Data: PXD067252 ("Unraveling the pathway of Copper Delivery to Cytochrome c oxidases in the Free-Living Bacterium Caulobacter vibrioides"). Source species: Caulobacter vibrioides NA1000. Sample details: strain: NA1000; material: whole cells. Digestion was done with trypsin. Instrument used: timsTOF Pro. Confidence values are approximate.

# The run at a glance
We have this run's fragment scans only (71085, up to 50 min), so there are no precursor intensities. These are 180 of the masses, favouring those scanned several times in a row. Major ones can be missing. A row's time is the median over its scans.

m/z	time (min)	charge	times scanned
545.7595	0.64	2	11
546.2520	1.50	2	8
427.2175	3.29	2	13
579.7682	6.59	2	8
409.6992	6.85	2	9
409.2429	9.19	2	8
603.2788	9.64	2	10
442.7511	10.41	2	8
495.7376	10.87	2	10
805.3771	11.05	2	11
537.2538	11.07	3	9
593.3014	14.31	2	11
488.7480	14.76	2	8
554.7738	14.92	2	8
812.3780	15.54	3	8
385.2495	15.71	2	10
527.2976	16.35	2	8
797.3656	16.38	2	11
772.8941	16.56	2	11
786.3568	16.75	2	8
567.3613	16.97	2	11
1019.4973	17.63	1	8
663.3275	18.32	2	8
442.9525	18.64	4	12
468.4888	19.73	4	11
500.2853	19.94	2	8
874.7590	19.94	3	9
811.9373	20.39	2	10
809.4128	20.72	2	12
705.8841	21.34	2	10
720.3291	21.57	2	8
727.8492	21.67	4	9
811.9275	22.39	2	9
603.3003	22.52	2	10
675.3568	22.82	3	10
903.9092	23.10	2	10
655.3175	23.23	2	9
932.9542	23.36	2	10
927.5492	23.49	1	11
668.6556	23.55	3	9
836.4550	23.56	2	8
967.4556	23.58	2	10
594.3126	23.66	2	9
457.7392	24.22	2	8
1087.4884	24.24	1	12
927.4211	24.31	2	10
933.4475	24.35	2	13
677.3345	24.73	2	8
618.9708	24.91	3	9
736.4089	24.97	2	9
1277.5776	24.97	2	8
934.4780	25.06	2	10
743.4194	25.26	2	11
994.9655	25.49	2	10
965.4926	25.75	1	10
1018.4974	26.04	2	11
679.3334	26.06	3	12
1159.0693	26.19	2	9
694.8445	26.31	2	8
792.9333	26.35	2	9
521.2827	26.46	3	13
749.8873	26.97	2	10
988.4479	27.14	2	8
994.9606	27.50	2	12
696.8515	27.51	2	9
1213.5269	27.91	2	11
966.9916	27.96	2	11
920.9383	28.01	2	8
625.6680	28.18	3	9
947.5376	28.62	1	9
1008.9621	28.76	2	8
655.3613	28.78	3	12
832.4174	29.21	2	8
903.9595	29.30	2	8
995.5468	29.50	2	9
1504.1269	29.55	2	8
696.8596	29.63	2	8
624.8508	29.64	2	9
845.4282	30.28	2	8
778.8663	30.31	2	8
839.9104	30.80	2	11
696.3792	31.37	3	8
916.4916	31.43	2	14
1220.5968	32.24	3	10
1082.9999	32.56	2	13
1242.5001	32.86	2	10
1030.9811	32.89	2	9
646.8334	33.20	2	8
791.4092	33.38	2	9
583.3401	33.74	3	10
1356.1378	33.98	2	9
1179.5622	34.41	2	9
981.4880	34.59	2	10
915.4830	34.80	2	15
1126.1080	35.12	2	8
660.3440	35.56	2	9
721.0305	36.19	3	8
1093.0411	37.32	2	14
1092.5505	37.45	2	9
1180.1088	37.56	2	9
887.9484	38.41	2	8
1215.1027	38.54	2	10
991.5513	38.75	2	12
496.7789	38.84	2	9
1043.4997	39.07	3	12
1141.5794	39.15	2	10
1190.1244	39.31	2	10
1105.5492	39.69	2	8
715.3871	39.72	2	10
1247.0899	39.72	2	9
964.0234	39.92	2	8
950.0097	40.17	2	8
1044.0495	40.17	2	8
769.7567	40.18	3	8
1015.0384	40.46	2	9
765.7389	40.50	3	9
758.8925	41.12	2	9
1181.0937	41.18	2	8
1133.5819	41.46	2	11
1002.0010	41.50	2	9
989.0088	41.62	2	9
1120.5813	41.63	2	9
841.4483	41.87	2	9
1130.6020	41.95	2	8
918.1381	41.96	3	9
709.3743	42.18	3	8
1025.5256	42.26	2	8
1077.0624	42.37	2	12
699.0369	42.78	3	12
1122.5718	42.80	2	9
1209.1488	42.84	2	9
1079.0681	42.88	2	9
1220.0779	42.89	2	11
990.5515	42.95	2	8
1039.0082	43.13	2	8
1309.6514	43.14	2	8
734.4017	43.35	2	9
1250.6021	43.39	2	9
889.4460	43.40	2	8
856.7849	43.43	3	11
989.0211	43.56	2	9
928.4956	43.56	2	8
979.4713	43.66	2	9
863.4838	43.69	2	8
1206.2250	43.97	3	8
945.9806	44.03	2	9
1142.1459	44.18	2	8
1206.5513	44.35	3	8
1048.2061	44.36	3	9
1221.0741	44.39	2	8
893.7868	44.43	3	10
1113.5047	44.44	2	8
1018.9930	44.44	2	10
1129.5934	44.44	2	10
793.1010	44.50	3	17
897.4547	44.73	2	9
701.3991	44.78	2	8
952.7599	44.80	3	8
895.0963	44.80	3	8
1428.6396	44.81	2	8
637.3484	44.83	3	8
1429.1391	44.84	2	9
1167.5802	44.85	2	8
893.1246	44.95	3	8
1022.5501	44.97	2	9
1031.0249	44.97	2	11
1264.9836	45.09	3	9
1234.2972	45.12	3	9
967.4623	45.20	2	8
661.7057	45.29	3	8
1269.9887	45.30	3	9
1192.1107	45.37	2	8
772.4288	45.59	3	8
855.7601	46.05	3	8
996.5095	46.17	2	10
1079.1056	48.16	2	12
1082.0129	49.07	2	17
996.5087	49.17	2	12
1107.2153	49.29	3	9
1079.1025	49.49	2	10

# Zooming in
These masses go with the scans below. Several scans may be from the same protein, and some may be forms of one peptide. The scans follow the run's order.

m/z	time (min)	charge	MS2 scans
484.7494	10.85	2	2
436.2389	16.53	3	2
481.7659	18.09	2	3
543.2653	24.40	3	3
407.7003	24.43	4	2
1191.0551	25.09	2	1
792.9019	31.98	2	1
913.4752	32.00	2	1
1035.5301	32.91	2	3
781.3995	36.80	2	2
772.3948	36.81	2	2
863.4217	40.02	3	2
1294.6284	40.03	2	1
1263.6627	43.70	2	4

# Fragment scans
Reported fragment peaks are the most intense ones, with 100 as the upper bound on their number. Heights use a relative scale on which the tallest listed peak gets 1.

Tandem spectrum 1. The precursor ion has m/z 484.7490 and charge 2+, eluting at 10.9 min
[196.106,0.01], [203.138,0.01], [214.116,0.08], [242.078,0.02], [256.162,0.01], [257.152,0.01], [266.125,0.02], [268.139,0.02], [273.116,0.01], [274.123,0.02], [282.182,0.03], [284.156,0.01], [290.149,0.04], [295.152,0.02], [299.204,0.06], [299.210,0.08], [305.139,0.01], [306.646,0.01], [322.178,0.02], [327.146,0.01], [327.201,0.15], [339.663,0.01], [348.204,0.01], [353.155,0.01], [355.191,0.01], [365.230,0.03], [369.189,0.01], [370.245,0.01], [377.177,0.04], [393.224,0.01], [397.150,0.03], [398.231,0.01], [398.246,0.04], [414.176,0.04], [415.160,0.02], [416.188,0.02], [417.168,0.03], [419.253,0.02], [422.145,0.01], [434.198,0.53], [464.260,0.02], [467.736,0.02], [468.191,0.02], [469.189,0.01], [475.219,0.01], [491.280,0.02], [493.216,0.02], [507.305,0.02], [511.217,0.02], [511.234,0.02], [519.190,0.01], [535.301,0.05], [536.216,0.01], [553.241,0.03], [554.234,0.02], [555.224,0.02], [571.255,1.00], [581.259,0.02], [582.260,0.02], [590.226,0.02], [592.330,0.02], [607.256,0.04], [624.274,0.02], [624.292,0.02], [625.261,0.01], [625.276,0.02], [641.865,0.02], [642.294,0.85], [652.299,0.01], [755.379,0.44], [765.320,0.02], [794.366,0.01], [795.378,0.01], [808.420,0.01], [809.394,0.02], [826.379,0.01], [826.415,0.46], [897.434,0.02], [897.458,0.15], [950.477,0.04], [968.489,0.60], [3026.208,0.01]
Top hit: AAALAHGSDR, confident, 99%
Protein: Fructokinase (CCNA_03849, A0A0H3CE85)
Fragment matches: b3-H2O = 196.106, b3 = 214.116, internal AHG = 266.125, y2-NH3 = 273.116, y2 = 290.149, b4 = 327.201, internal AHGS = 353.155, y7-H2O^2 = 369.189, a5 = 370.245, y3 = 377.177, internal ALAH = 393.224, b5 = 398.246, y4-H2O = 416.188, y4-NH3 = 417.168, y4 = 434.198, a6 = 507.305, b6 = 535.301, y5-H2O = 553.241, y5-NH3 = 554.234, y5 = 571.255, b7 = 592.330, y6-H2O = 624.292, y6-NH3 = 625.276, y6 = 642.294, y7 = 755.379, b9 = 794.366, y8-H2O = 808.420, y8-NH3 = 809.394, y8 = 826.415, y9 = 897.458, precursor = 968.489

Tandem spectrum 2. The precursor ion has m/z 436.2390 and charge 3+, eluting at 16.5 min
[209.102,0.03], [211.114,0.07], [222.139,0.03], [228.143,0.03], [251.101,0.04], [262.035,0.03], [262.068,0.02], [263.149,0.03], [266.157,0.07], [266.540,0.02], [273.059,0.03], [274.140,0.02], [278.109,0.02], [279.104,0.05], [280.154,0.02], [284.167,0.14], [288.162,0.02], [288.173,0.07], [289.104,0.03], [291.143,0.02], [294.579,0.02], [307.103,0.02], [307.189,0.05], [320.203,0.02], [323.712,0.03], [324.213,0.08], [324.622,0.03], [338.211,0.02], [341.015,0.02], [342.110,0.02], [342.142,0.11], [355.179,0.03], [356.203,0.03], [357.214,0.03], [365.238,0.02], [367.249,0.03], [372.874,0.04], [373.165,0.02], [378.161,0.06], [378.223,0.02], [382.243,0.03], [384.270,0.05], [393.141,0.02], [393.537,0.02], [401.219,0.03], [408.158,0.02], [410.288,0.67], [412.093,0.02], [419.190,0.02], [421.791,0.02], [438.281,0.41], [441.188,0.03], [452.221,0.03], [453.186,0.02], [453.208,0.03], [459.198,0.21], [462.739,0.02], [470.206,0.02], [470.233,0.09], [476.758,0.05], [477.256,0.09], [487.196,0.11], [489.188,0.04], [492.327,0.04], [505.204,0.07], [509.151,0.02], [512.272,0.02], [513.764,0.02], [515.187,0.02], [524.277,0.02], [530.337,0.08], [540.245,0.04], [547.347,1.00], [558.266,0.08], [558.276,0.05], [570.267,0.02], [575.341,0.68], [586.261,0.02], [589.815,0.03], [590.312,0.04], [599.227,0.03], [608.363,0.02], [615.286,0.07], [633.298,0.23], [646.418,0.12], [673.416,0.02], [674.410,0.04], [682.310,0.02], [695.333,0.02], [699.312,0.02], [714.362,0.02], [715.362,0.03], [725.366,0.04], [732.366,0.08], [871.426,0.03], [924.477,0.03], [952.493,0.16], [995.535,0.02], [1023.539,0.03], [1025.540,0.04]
Top hit: ARPLHVYDAHK, confident, 99%
Protein: Phenylalanine--tRNA ligase beta subunit (pheT, Q9A9E5)
Fragment matches: b2 = 228.143, y2 = 284.167, b5^2 = 288.173, b3-H2O = 307.189, a4 = 410.288, b4 = 438.281, y4-H2O = 452.221, y4-NH3 = 453.208, y4 = 470.233, b8^2 = 476.758, internal YDAH = 487.196, b9^2 = 512.272, a5 = 547.347, b5 = 575.341, y5-H2O = 615.286, y5 = 633.298, a6 = 646.418, b6 = 674.410, y6-H2O = 714.362, y6 = 732.366, b8 = 952.493, a9 = 995.535, b9 = 1023.539

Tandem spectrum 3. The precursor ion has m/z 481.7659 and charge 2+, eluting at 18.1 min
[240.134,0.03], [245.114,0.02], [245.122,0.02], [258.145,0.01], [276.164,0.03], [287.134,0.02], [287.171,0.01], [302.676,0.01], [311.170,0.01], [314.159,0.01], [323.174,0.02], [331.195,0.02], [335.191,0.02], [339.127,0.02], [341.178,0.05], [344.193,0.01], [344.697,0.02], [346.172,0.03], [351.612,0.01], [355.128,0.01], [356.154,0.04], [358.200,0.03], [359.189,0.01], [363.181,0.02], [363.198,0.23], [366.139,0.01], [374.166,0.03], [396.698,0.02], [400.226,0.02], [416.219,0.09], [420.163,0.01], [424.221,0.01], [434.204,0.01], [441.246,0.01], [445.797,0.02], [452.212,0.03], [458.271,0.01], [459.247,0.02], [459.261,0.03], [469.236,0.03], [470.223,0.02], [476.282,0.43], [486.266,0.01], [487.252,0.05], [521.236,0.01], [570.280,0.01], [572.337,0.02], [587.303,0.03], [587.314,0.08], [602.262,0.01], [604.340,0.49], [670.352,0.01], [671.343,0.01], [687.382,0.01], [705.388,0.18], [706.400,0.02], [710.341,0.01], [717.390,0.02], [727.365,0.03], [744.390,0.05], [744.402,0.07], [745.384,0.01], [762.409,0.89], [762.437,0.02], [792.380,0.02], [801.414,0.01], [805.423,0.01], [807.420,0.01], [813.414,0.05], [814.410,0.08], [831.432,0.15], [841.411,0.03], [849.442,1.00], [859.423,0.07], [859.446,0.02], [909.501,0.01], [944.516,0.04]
Top hit: LSGTQISTR, confident, 99%
Protein: Phenylalanine--tRNA ligase beta subunit (pheT, Q9A9E5)
Fragment matches: b3-H2O = 240.134, b3 = 258.145, y2 = 276.164, internal GTQ = 287.134, y5^2 = 302.676, a4 = 331.195, b4-H2O = 341.178, y6-H2O^2 = 344.193, y3-NH3 = 346.172, b4 = 359.189, y3 = 363.198, internal SGTQ = 374.166, y8-H2O^2 = 416.219, y4-H2O = 458.271, y4-NH3 = 459.261, b5-H2O = 469.236, b5-NH3 = 470.223, y4 = 476.282, b5 = 487.252, y5-NH3 = 587.314, y5 = 604.340, y6-H2O = 687.382, y6 = 705.388, y7-H2O = 744.402, y7-NH3 = 745.384, y7 = 762.409, y8-H2O = 831.432, y8 = 849.442

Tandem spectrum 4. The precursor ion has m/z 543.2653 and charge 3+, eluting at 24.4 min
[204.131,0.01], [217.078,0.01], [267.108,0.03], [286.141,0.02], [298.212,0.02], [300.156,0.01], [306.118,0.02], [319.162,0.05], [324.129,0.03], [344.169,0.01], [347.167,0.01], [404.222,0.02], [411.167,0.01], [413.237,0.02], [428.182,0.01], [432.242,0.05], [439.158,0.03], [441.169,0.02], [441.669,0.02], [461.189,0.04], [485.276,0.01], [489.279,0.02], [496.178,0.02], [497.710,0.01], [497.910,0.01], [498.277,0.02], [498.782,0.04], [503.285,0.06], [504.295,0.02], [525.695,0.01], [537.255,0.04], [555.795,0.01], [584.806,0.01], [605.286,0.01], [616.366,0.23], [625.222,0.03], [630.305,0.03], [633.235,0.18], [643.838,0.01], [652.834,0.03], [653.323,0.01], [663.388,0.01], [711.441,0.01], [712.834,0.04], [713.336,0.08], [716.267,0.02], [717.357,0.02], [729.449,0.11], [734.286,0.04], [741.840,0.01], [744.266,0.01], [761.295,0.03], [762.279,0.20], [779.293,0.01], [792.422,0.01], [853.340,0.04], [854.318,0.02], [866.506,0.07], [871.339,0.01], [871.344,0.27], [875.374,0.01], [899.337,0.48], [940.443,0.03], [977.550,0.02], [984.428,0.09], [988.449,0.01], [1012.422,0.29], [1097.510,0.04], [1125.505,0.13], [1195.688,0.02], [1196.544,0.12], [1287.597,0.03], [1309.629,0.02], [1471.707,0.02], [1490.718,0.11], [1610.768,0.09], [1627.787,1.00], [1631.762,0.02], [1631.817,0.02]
Top hit: HGEHGDEHLIALDGK, confident, 99%
Protein: Phenylalanine--tRNA ligase beta subunit (pheT, Q9A9E5)
Fragment matches: y2 = 204.131, internal EH = 267.108, internal LDG = 286.141, internal LIA = 298.212, internal ALD = 300.156, b3-H2O = 306.118, y3 = 319.162, b3 = 324.129, internal IALD = 413.237, y4 = 432.242, internal EHGD = 439.158, b8-H2O^2 = 441.169, b8-H2O^2 13C = 441.669, b4 = 461.189, y5-H2O = 485.276, y9-H2O^2 = 489.279, b9-H2O^2 = 497.710, y9^2 = 498.277, y5 = 503.285, precursor-H2O^3 = 537.255, y10^2 = 555.795, y6 = 616.366, b6 = 633.235, y12^2 = 652.834, y7-H2O = 711.441, b13^2 = 712.834, y13^2 = 717.357, y7 = 729.449, a7 = 734.286, b7-H2O = 744.266, b7 = 762.279, y8 = 866.506, a8 = 871.344, b8 = 899.337, y9-H2O = 977.550, a9 = 984.428, b9 = 1012.422, a10 = 1097.510, b10 = 1125.505, b11 = 1196.544, b12 = 1309.629, y14 = 1490.718, precursor = 1627.787

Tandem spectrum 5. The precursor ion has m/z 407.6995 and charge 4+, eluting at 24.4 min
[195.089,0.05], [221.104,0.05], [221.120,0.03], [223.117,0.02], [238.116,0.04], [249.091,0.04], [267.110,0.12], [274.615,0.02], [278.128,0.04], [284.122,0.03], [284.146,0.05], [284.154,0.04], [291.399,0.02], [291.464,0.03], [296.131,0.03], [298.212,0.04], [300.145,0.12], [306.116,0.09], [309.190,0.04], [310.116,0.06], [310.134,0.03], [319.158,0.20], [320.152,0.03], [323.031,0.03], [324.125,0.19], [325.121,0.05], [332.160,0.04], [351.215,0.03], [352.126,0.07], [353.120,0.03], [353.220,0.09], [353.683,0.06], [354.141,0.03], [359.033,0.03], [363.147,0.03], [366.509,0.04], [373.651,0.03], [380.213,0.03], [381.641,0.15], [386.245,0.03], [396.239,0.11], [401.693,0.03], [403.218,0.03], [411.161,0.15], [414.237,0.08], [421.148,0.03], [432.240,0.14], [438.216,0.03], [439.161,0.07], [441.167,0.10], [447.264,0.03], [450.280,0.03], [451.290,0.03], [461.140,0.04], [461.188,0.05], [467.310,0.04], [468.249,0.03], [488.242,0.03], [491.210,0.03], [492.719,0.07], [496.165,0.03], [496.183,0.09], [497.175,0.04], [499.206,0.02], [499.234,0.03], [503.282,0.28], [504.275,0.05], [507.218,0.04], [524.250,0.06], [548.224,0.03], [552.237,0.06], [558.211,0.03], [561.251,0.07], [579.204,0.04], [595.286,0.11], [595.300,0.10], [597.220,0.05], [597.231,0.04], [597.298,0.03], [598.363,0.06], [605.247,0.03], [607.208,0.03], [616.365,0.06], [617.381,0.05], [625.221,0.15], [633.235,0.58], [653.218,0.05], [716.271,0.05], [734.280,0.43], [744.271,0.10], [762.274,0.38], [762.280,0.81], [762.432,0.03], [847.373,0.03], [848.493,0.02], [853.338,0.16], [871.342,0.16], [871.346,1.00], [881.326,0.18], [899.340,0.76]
The same neutral mass as scan 4, at another charge and at about the same time. Shared peaks include that scan's b4, b6, b7, b8, y3, y4, y5 and y6.
Top hit: HGEHGDEHLIALDGK, confident, 99%
Protein: Phenylalanine--tRNA ligase beta subunit (pheT, Q9A9E5)
Fragment matches: b2 = 195.089, internal EH = 267.110, a3 = 296.131, internal LIA = 298.212, b3-H2O = 306.116, internal HGD = 310.116, y3 = 319.158, b3 = 324.125, b7^2 = 381.641, y4-H2O = 414.237, y4 = 432.240, b8-H2O^2 = 441.167, b4 = 461.188, y5 = 503.282, y6-H2O = 598.363, y6 = 616.365, b6 = 633.235, a7 = 734.280, b7-H2O = 744.271, b7 = 762.280, y8-H2O = 848.493, a8 = 871.342, b8-H2O = 881.326, b8 = 899.340

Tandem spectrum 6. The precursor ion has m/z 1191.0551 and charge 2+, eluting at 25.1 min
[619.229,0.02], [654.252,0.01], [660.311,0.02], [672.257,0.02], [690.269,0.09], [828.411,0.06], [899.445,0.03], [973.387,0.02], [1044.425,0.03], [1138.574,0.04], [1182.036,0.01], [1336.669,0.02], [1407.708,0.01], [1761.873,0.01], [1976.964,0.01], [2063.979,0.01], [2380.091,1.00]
Top hit: unidentified

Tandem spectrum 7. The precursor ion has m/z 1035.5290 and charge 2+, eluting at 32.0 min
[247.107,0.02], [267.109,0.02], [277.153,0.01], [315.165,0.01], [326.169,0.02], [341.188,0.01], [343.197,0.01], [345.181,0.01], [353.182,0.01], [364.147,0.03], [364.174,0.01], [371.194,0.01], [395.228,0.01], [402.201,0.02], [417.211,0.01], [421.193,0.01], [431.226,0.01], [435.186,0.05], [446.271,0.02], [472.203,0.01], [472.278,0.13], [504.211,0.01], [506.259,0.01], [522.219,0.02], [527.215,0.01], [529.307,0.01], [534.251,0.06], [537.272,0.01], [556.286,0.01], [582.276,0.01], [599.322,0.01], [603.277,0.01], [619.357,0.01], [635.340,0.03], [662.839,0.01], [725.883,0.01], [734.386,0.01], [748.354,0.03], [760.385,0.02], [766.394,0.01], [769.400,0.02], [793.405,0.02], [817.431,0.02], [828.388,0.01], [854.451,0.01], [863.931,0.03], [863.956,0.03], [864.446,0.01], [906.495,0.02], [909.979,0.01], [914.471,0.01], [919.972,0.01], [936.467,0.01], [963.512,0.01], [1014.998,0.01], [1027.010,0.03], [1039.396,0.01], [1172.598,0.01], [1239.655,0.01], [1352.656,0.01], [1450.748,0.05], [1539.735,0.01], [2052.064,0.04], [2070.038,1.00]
Top hit: GSVVAANGQ(deam)LHEISAYPVEK, possible, 40%; GSVVAAN(deam)GQLHEISAYPVEK, unlikely, 35%; GSVVAANGQLHEISAYPVEK as its M+1 isotope, unlikely, 5%
Protein: Fructokinase (CCNA_03849, A0A0H3CE85), if the peptide is right
Fragment matches (first sequence): b4 = 343.197, y4 = 472.278, b7 = 599.322, y5 = 635.340, y7 = 793.405, y16^2 = 864.446, y8 = 906.495, y18^2 = 963.512, precursor-NH3^2 = 1027.010, y10 = 1172.598

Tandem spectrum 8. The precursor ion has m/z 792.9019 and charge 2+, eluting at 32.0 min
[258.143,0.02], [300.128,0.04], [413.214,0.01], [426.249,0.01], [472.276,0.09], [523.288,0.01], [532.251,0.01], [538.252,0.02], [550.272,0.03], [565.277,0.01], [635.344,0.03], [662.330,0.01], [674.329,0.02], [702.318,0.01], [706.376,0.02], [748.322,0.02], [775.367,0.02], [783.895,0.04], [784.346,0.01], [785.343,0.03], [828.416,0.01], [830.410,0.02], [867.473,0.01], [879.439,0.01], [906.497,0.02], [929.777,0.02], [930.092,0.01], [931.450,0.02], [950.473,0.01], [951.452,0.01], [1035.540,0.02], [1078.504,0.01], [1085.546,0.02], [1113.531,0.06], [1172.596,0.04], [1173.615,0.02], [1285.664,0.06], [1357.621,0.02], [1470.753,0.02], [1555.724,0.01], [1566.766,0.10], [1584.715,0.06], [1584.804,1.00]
Top hit: NGQLHEISAYPVEK, confident, 99%
Protein: Fructokinase (CCNA_03849, A0A0H3CE85)
Fragment matches: y2-H2O = 258.143, b3 = 300.128, b4 = 413.214, y4 = 472.276, b5 = 550.272, y5 = 635.344, y6 = 706.376, b7-NH3 = 775.367, precursor-H2O^2 = 783.895, b8 = 879.439, y8 = 906.497, b9 = 950.473, y9 = 1035.540, b10 = 1113.531, y10 = 1172.596, y11 = 1285.664, y13 = 1470.753, precursor = 1584.804

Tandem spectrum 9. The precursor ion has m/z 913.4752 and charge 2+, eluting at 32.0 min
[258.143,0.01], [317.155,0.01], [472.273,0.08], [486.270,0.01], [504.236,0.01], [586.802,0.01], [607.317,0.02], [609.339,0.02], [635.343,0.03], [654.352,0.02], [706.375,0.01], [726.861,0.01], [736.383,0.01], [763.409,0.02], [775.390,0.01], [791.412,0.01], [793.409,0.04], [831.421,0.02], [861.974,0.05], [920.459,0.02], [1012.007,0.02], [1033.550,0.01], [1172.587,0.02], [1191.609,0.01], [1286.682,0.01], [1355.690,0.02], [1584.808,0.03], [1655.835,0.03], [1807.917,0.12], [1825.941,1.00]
Against scan 8, the neutral mass is about 241.15 Da heavier. The peaks in common include scan 8's y4, y5, y6 and y10. Shifted by that mass: that scan's b4 to 654.352 (b7 here), b5 to 791.412 (b8 here), b9 to 1191.609 (b12 here).
Top hit: VAANGQLHEISAYPVEK, confident, 99%
Protein: Fructokinase (CCNA_03849, A0A0H3CE85)
Fragment matches: y2-H2O = 258.143, y4 = 472.273, y10^2 = 586.802, y5 = 635.343, b7 = 654.352, y6 = 706.375, y7-H2O = 775.390, b8 = 791.412, y7 = 793.409, b16-H2O^2 = 831.421, b9 = 920.459, b10 = 1033.550, y10 = 1172.587, b12 = 1191.609, y14 = 1584.808, y15 = 1655.835, precursor = 1825.941

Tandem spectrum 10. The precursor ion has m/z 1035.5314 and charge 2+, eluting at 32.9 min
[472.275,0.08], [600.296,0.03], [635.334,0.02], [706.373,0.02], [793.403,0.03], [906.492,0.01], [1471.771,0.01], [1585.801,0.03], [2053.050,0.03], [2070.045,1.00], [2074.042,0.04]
Compared with scan 9, the neutral mass is about 244.11 Da heavier. The peaks in common include scan 9's y4, y5, y6 and y7.
Top hit: GSVVAAN(deam)GQLHEISAYPVEK, probable, 85%
Protein: Fructokinase (CCNA_03849, A0A0H3CE85)
Fragment matches: y4 = 472.275, b7 = 600.296, y5 = 635.334, y6 = 706.373, y7 = 793.403, y8 = 906.492, y14 = 1585.801, precursor = 2070.045

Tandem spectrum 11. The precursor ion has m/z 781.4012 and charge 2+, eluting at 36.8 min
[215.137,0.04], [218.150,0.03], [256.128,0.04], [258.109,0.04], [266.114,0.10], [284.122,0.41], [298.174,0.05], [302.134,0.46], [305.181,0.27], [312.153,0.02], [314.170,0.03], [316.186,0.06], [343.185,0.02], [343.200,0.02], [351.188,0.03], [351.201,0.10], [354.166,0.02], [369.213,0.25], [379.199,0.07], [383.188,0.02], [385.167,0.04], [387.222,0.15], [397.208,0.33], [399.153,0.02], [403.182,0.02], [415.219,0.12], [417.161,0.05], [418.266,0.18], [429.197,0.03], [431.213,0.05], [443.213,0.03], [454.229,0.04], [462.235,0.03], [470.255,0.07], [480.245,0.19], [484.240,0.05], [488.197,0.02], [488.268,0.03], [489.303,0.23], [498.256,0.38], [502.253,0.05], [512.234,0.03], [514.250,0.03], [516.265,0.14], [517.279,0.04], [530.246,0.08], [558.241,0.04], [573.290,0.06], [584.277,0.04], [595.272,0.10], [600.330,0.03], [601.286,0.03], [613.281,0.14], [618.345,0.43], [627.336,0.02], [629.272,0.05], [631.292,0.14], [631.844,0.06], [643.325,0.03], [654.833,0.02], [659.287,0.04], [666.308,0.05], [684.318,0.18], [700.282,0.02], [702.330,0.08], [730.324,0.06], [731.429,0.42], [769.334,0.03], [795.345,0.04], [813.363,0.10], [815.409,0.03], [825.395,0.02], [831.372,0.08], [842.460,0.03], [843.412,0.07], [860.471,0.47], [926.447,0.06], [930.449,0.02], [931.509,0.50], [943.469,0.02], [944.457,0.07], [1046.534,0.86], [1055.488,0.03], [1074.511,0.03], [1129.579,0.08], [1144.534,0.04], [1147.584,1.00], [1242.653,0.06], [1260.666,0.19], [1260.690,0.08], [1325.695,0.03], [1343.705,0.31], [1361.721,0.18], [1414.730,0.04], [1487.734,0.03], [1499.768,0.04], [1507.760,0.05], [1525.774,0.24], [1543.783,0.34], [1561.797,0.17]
Top hit: EATLTDAEIEALSAK, confident, 99%
Protein: Phenylalanine--tRNA ligase beta subunit (pheT, Q9A9E5)
Fragment matches: internal TL = 215.137, y2 = 218.150, b3-H2O = 284.122, internal TLT-H2O = 298.174, b3 = 302.134, y3 = 305.181, internal AEI = 314.170, internal TLT = 316.186, internal ALSA = 343.200, a4 = 387.222, b4-H2O = 397.208, b4 = 415.219, internal TDAE = 417.161, y4 = 418.266, internal DAEI = 429.197, internal TLTD = 431.213, internal AEIE = 443.213, a5 = 488.268, y5 = 489.303, b5-H2O = 498.256, b5 = 516.265, y6-H2O = 600.330, b6-H2O = 613.281, y6 = 618.345, b6 = 631.292, b7-H2O = 684.318, b7 = 702.330, y7 = 731.429, b8-H2O = 813.363, b8 = 831.372, y8-H2O = 842.460, y8 = 860.471, b9-H2O = 926.447, y9 = 931.509, b9 = 944.457, y10 = 1046.534, b10-H2O = 1055.488, y11-H2O = 1129.579, b11 = 1144.534, y11 = 1147.584, y12-H2O = 1242.653, y12 = 1260.666, y13-H2O = 1343.705, y13 = 1361.721, y14-H2O = 1414.730, precursor = 1561.797

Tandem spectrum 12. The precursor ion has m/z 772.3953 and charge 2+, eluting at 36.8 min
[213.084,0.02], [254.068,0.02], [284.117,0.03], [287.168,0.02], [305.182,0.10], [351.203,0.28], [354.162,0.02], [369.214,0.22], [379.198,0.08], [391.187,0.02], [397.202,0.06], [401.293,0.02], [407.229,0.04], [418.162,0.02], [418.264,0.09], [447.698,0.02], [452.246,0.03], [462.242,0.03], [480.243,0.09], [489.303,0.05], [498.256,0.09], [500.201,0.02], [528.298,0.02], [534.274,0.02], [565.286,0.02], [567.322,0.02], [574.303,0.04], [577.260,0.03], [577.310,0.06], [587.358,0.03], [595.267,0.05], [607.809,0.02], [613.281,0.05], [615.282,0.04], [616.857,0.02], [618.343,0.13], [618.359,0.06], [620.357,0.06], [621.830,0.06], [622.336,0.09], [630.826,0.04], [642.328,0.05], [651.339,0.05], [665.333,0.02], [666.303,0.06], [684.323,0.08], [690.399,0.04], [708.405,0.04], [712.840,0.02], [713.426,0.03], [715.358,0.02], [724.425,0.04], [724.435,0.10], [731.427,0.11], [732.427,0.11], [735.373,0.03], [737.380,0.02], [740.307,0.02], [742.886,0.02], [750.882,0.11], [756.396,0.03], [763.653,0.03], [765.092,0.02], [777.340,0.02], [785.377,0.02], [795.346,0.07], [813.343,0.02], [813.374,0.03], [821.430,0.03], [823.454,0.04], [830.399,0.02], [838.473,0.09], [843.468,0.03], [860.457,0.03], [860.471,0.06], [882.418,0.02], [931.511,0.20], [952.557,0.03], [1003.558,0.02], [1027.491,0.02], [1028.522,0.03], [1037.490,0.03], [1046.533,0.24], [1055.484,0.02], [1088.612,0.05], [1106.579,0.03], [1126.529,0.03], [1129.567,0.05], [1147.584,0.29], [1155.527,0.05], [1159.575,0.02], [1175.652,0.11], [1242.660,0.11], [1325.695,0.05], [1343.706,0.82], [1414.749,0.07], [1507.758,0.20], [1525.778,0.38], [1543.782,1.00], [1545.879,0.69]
Top hit: none found

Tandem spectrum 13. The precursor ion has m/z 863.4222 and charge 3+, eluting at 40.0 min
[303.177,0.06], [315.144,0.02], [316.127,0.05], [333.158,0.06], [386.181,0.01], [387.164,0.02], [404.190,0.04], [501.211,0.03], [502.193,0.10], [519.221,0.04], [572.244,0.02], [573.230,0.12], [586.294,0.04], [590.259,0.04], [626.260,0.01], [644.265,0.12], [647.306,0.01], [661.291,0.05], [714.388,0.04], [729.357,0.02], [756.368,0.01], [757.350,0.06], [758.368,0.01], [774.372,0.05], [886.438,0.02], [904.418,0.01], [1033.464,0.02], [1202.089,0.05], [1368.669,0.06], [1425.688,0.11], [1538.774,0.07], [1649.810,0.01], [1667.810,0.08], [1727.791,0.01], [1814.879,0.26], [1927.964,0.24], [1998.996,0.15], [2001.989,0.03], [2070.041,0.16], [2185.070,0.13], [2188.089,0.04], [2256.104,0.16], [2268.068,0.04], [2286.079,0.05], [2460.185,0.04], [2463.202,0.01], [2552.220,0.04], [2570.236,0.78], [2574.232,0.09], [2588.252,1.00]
Top hit: QGFADAALFEIGPTFHGDKPADQR, confident, 99%
Protein: Phenylalanine--tRNA ligase beta subunit (pheT, Q9A9E5)
Fragment matches: y2 = 303.177, b3-H2O = 315.144, b3-NH3 = 316.127, b3 = 333.158, b4-H2O = 386.181, b4-NH3 = 387.164, b4 = 404.190, b5-H2O = 501.211, b5-NH3 = 502.193, b5 = 519.221, b6-H2O = 572.244, b6-NH3 = 573.230, y5 = 586.294, b6 = 590.259, b7-NH3 = 644.265, b7 = 661.291, y6 = 714.388, b8-H2O = 756.368, b8-NH3 = 757.350, b8 = 774.372, y8 = 886.438, b9-NH3 = 904.418, b10-NH3 = 1033.464, y22^2 = 1202.089, y12 = 1368.669, y13 = 1425.688, y14 = 1538.774, y15-H2O = 1649.810, y15 = 1667.810, y16 = 1814.879, y17 = 1927.964, y18 = 1998.996, y19 = 2070.041, y20 = 2185.070, y21 = 2256.104, b22-H2O = 2268.068, b22 = 2286.079, y23 = 2460.185, precursor = 2588.252

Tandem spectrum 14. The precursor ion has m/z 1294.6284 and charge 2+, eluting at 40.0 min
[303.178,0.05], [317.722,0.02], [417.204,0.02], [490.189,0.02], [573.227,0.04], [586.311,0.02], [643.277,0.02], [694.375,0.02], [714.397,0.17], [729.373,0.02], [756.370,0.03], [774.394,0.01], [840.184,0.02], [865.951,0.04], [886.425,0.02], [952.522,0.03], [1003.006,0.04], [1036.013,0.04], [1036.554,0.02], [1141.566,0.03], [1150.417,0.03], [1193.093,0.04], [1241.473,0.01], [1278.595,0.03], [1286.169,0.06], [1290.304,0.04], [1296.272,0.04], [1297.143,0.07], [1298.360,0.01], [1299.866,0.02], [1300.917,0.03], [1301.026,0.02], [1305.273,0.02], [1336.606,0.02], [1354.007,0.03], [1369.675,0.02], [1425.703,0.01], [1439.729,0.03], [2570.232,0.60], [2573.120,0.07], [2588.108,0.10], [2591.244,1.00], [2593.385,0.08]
The same neutral mass as scan 13, in a different charge state and at about the same time. Recurring here: that scan's y2, y6, y8 and y13.
Top hit: QGFADAALFEIGPTFHGDKPADQR, possible, 60%
Protein: Phenylalanine--tRNA ligase beta subunit (pheT, Q9A9E5), if the peptide is right
Fragment matches: y2 = 303.178, b6-NH3 = 573.227, y5 = 586.311, b7-H2O = 643.277, y6 = 714.397, b8-H2O = 756.370, b8 = 774.394, y8 = 886.425, y22-H2O^2 = 1193.093, y13 = 1425.703

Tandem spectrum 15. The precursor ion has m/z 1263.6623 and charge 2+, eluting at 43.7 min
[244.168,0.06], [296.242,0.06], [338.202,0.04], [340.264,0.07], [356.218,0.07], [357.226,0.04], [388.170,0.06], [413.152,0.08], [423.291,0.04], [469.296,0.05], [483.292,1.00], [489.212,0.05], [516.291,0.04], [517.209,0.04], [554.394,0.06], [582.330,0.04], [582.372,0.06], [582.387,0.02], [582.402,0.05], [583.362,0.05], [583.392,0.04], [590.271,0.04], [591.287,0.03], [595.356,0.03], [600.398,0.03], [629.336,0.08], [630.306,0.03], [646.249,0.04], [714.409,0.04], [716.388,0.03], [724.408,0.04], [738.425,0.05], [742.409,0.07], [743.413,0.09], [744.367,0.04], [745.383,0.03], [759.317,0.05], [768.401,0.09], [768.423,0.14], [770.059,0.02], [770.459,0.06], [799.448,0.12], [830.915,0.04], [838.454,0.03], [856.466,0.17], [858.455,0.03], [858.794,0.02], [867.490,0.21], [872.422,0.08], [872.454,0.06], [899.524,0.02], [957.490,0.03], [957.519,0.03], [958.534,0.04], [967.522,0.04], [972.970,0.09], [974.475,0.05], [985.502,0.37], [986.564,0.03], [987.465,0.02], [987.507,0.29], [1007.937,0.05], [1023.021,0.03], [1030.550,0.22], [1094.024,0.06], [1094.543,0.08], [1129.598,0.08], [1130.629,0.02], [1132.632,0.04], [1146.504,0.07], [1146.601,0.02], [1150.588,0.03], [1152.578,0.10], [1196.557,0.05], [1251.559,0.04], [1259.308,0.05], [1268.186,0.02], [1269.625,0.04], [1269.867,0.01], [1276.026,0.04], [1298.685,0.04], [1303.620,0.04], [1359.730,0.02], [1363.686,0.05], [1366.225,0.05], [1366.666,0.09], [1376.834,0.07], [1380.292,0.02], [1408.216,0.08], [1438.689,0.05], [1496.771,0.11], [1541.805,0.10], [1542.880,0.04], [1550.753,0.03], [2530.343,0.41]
Top hit: LILELC(cam)GGEPSEVVYVGEVPAAPK, confident, 99%
Protein: Phenylalanine--tRNA ligase beta subunit (pheT, Q9A9E5)
Fragment matches: y2 = 244.168, b3 = 340.264, internal ILE = 356.218, b4 = 469.296, y5 = 483.292, a5 = 554.394, y6 = 582.372, b5 = 582.387, b6-H2O = 724.408, b6 = 742.409, y8 = 768.423, b7 = 799.448, b8-H2O = 838.454, b8 = 856.466, y9 = 867.490, y19^2 = 972.970, b9 = 985.502, y10 = 1030.550, y21^2 = 1094.024, y22^2 = 1150.588, b14 = 1496.771, y15 = 1541.805

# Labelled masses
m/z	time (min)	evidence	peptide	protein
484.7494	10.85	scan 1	AAALAHGSDR	Fructokinase (A0A0H3CE85)
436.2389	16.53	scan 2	ARPLHVYDAHK	pheT
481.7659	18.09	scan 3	LSGTQISTR	pheT
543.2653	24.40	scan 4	HGEHGDEHLIALDGK	pheT
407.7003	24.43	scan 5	HGEHGDEHLIALDGK	pheT
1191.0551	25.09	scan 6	unknown	-
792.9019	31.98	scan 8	NGQLHEISAYPVEK	Fructokinase (A0A0H3CE85)
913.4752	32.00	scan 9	VAANGQLHEISAYPVEK	Fructokinase (A0A0H3CE85)
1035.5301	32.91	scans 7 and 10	GSVVAAN(deam)GQLHEISAYPVEK	Fructokinase (A0A0H3CE85)
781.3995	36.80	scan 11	EATLTDAEIEALSAK	pheT
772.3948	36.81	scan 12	unknown	-
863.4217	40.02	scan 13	QGFADAALFEIGPTFHGDKPADQR	pheT
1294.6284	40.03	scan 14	QGFADAALFEIGPTFHGDKPADQR (uncertain)	pheT, if the peptide is right
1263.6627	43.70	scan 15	LILELC(cam)GGEPSEVVYVGEVPAAPK	pheT

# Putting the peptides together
- Scans 1, 8, 9 and 10: 4 peptides of Fructokinase (CCNA_03849, A0A0H3CE85). These scans cover residues 173-182 and 250-269 of its 329 residues. Scan 7 may belong here too.
- Scans 2, 3, 4, 5, 11, 13 and 15: 6 peptides of Phenylalanine--tRNA ligase beta subunit (pheT, Q9A9E5). These scans cover residues 258-277, 281-295, 383-406, 565-588 and 771-785 of its 799 residues. Scan 14 may belong here too.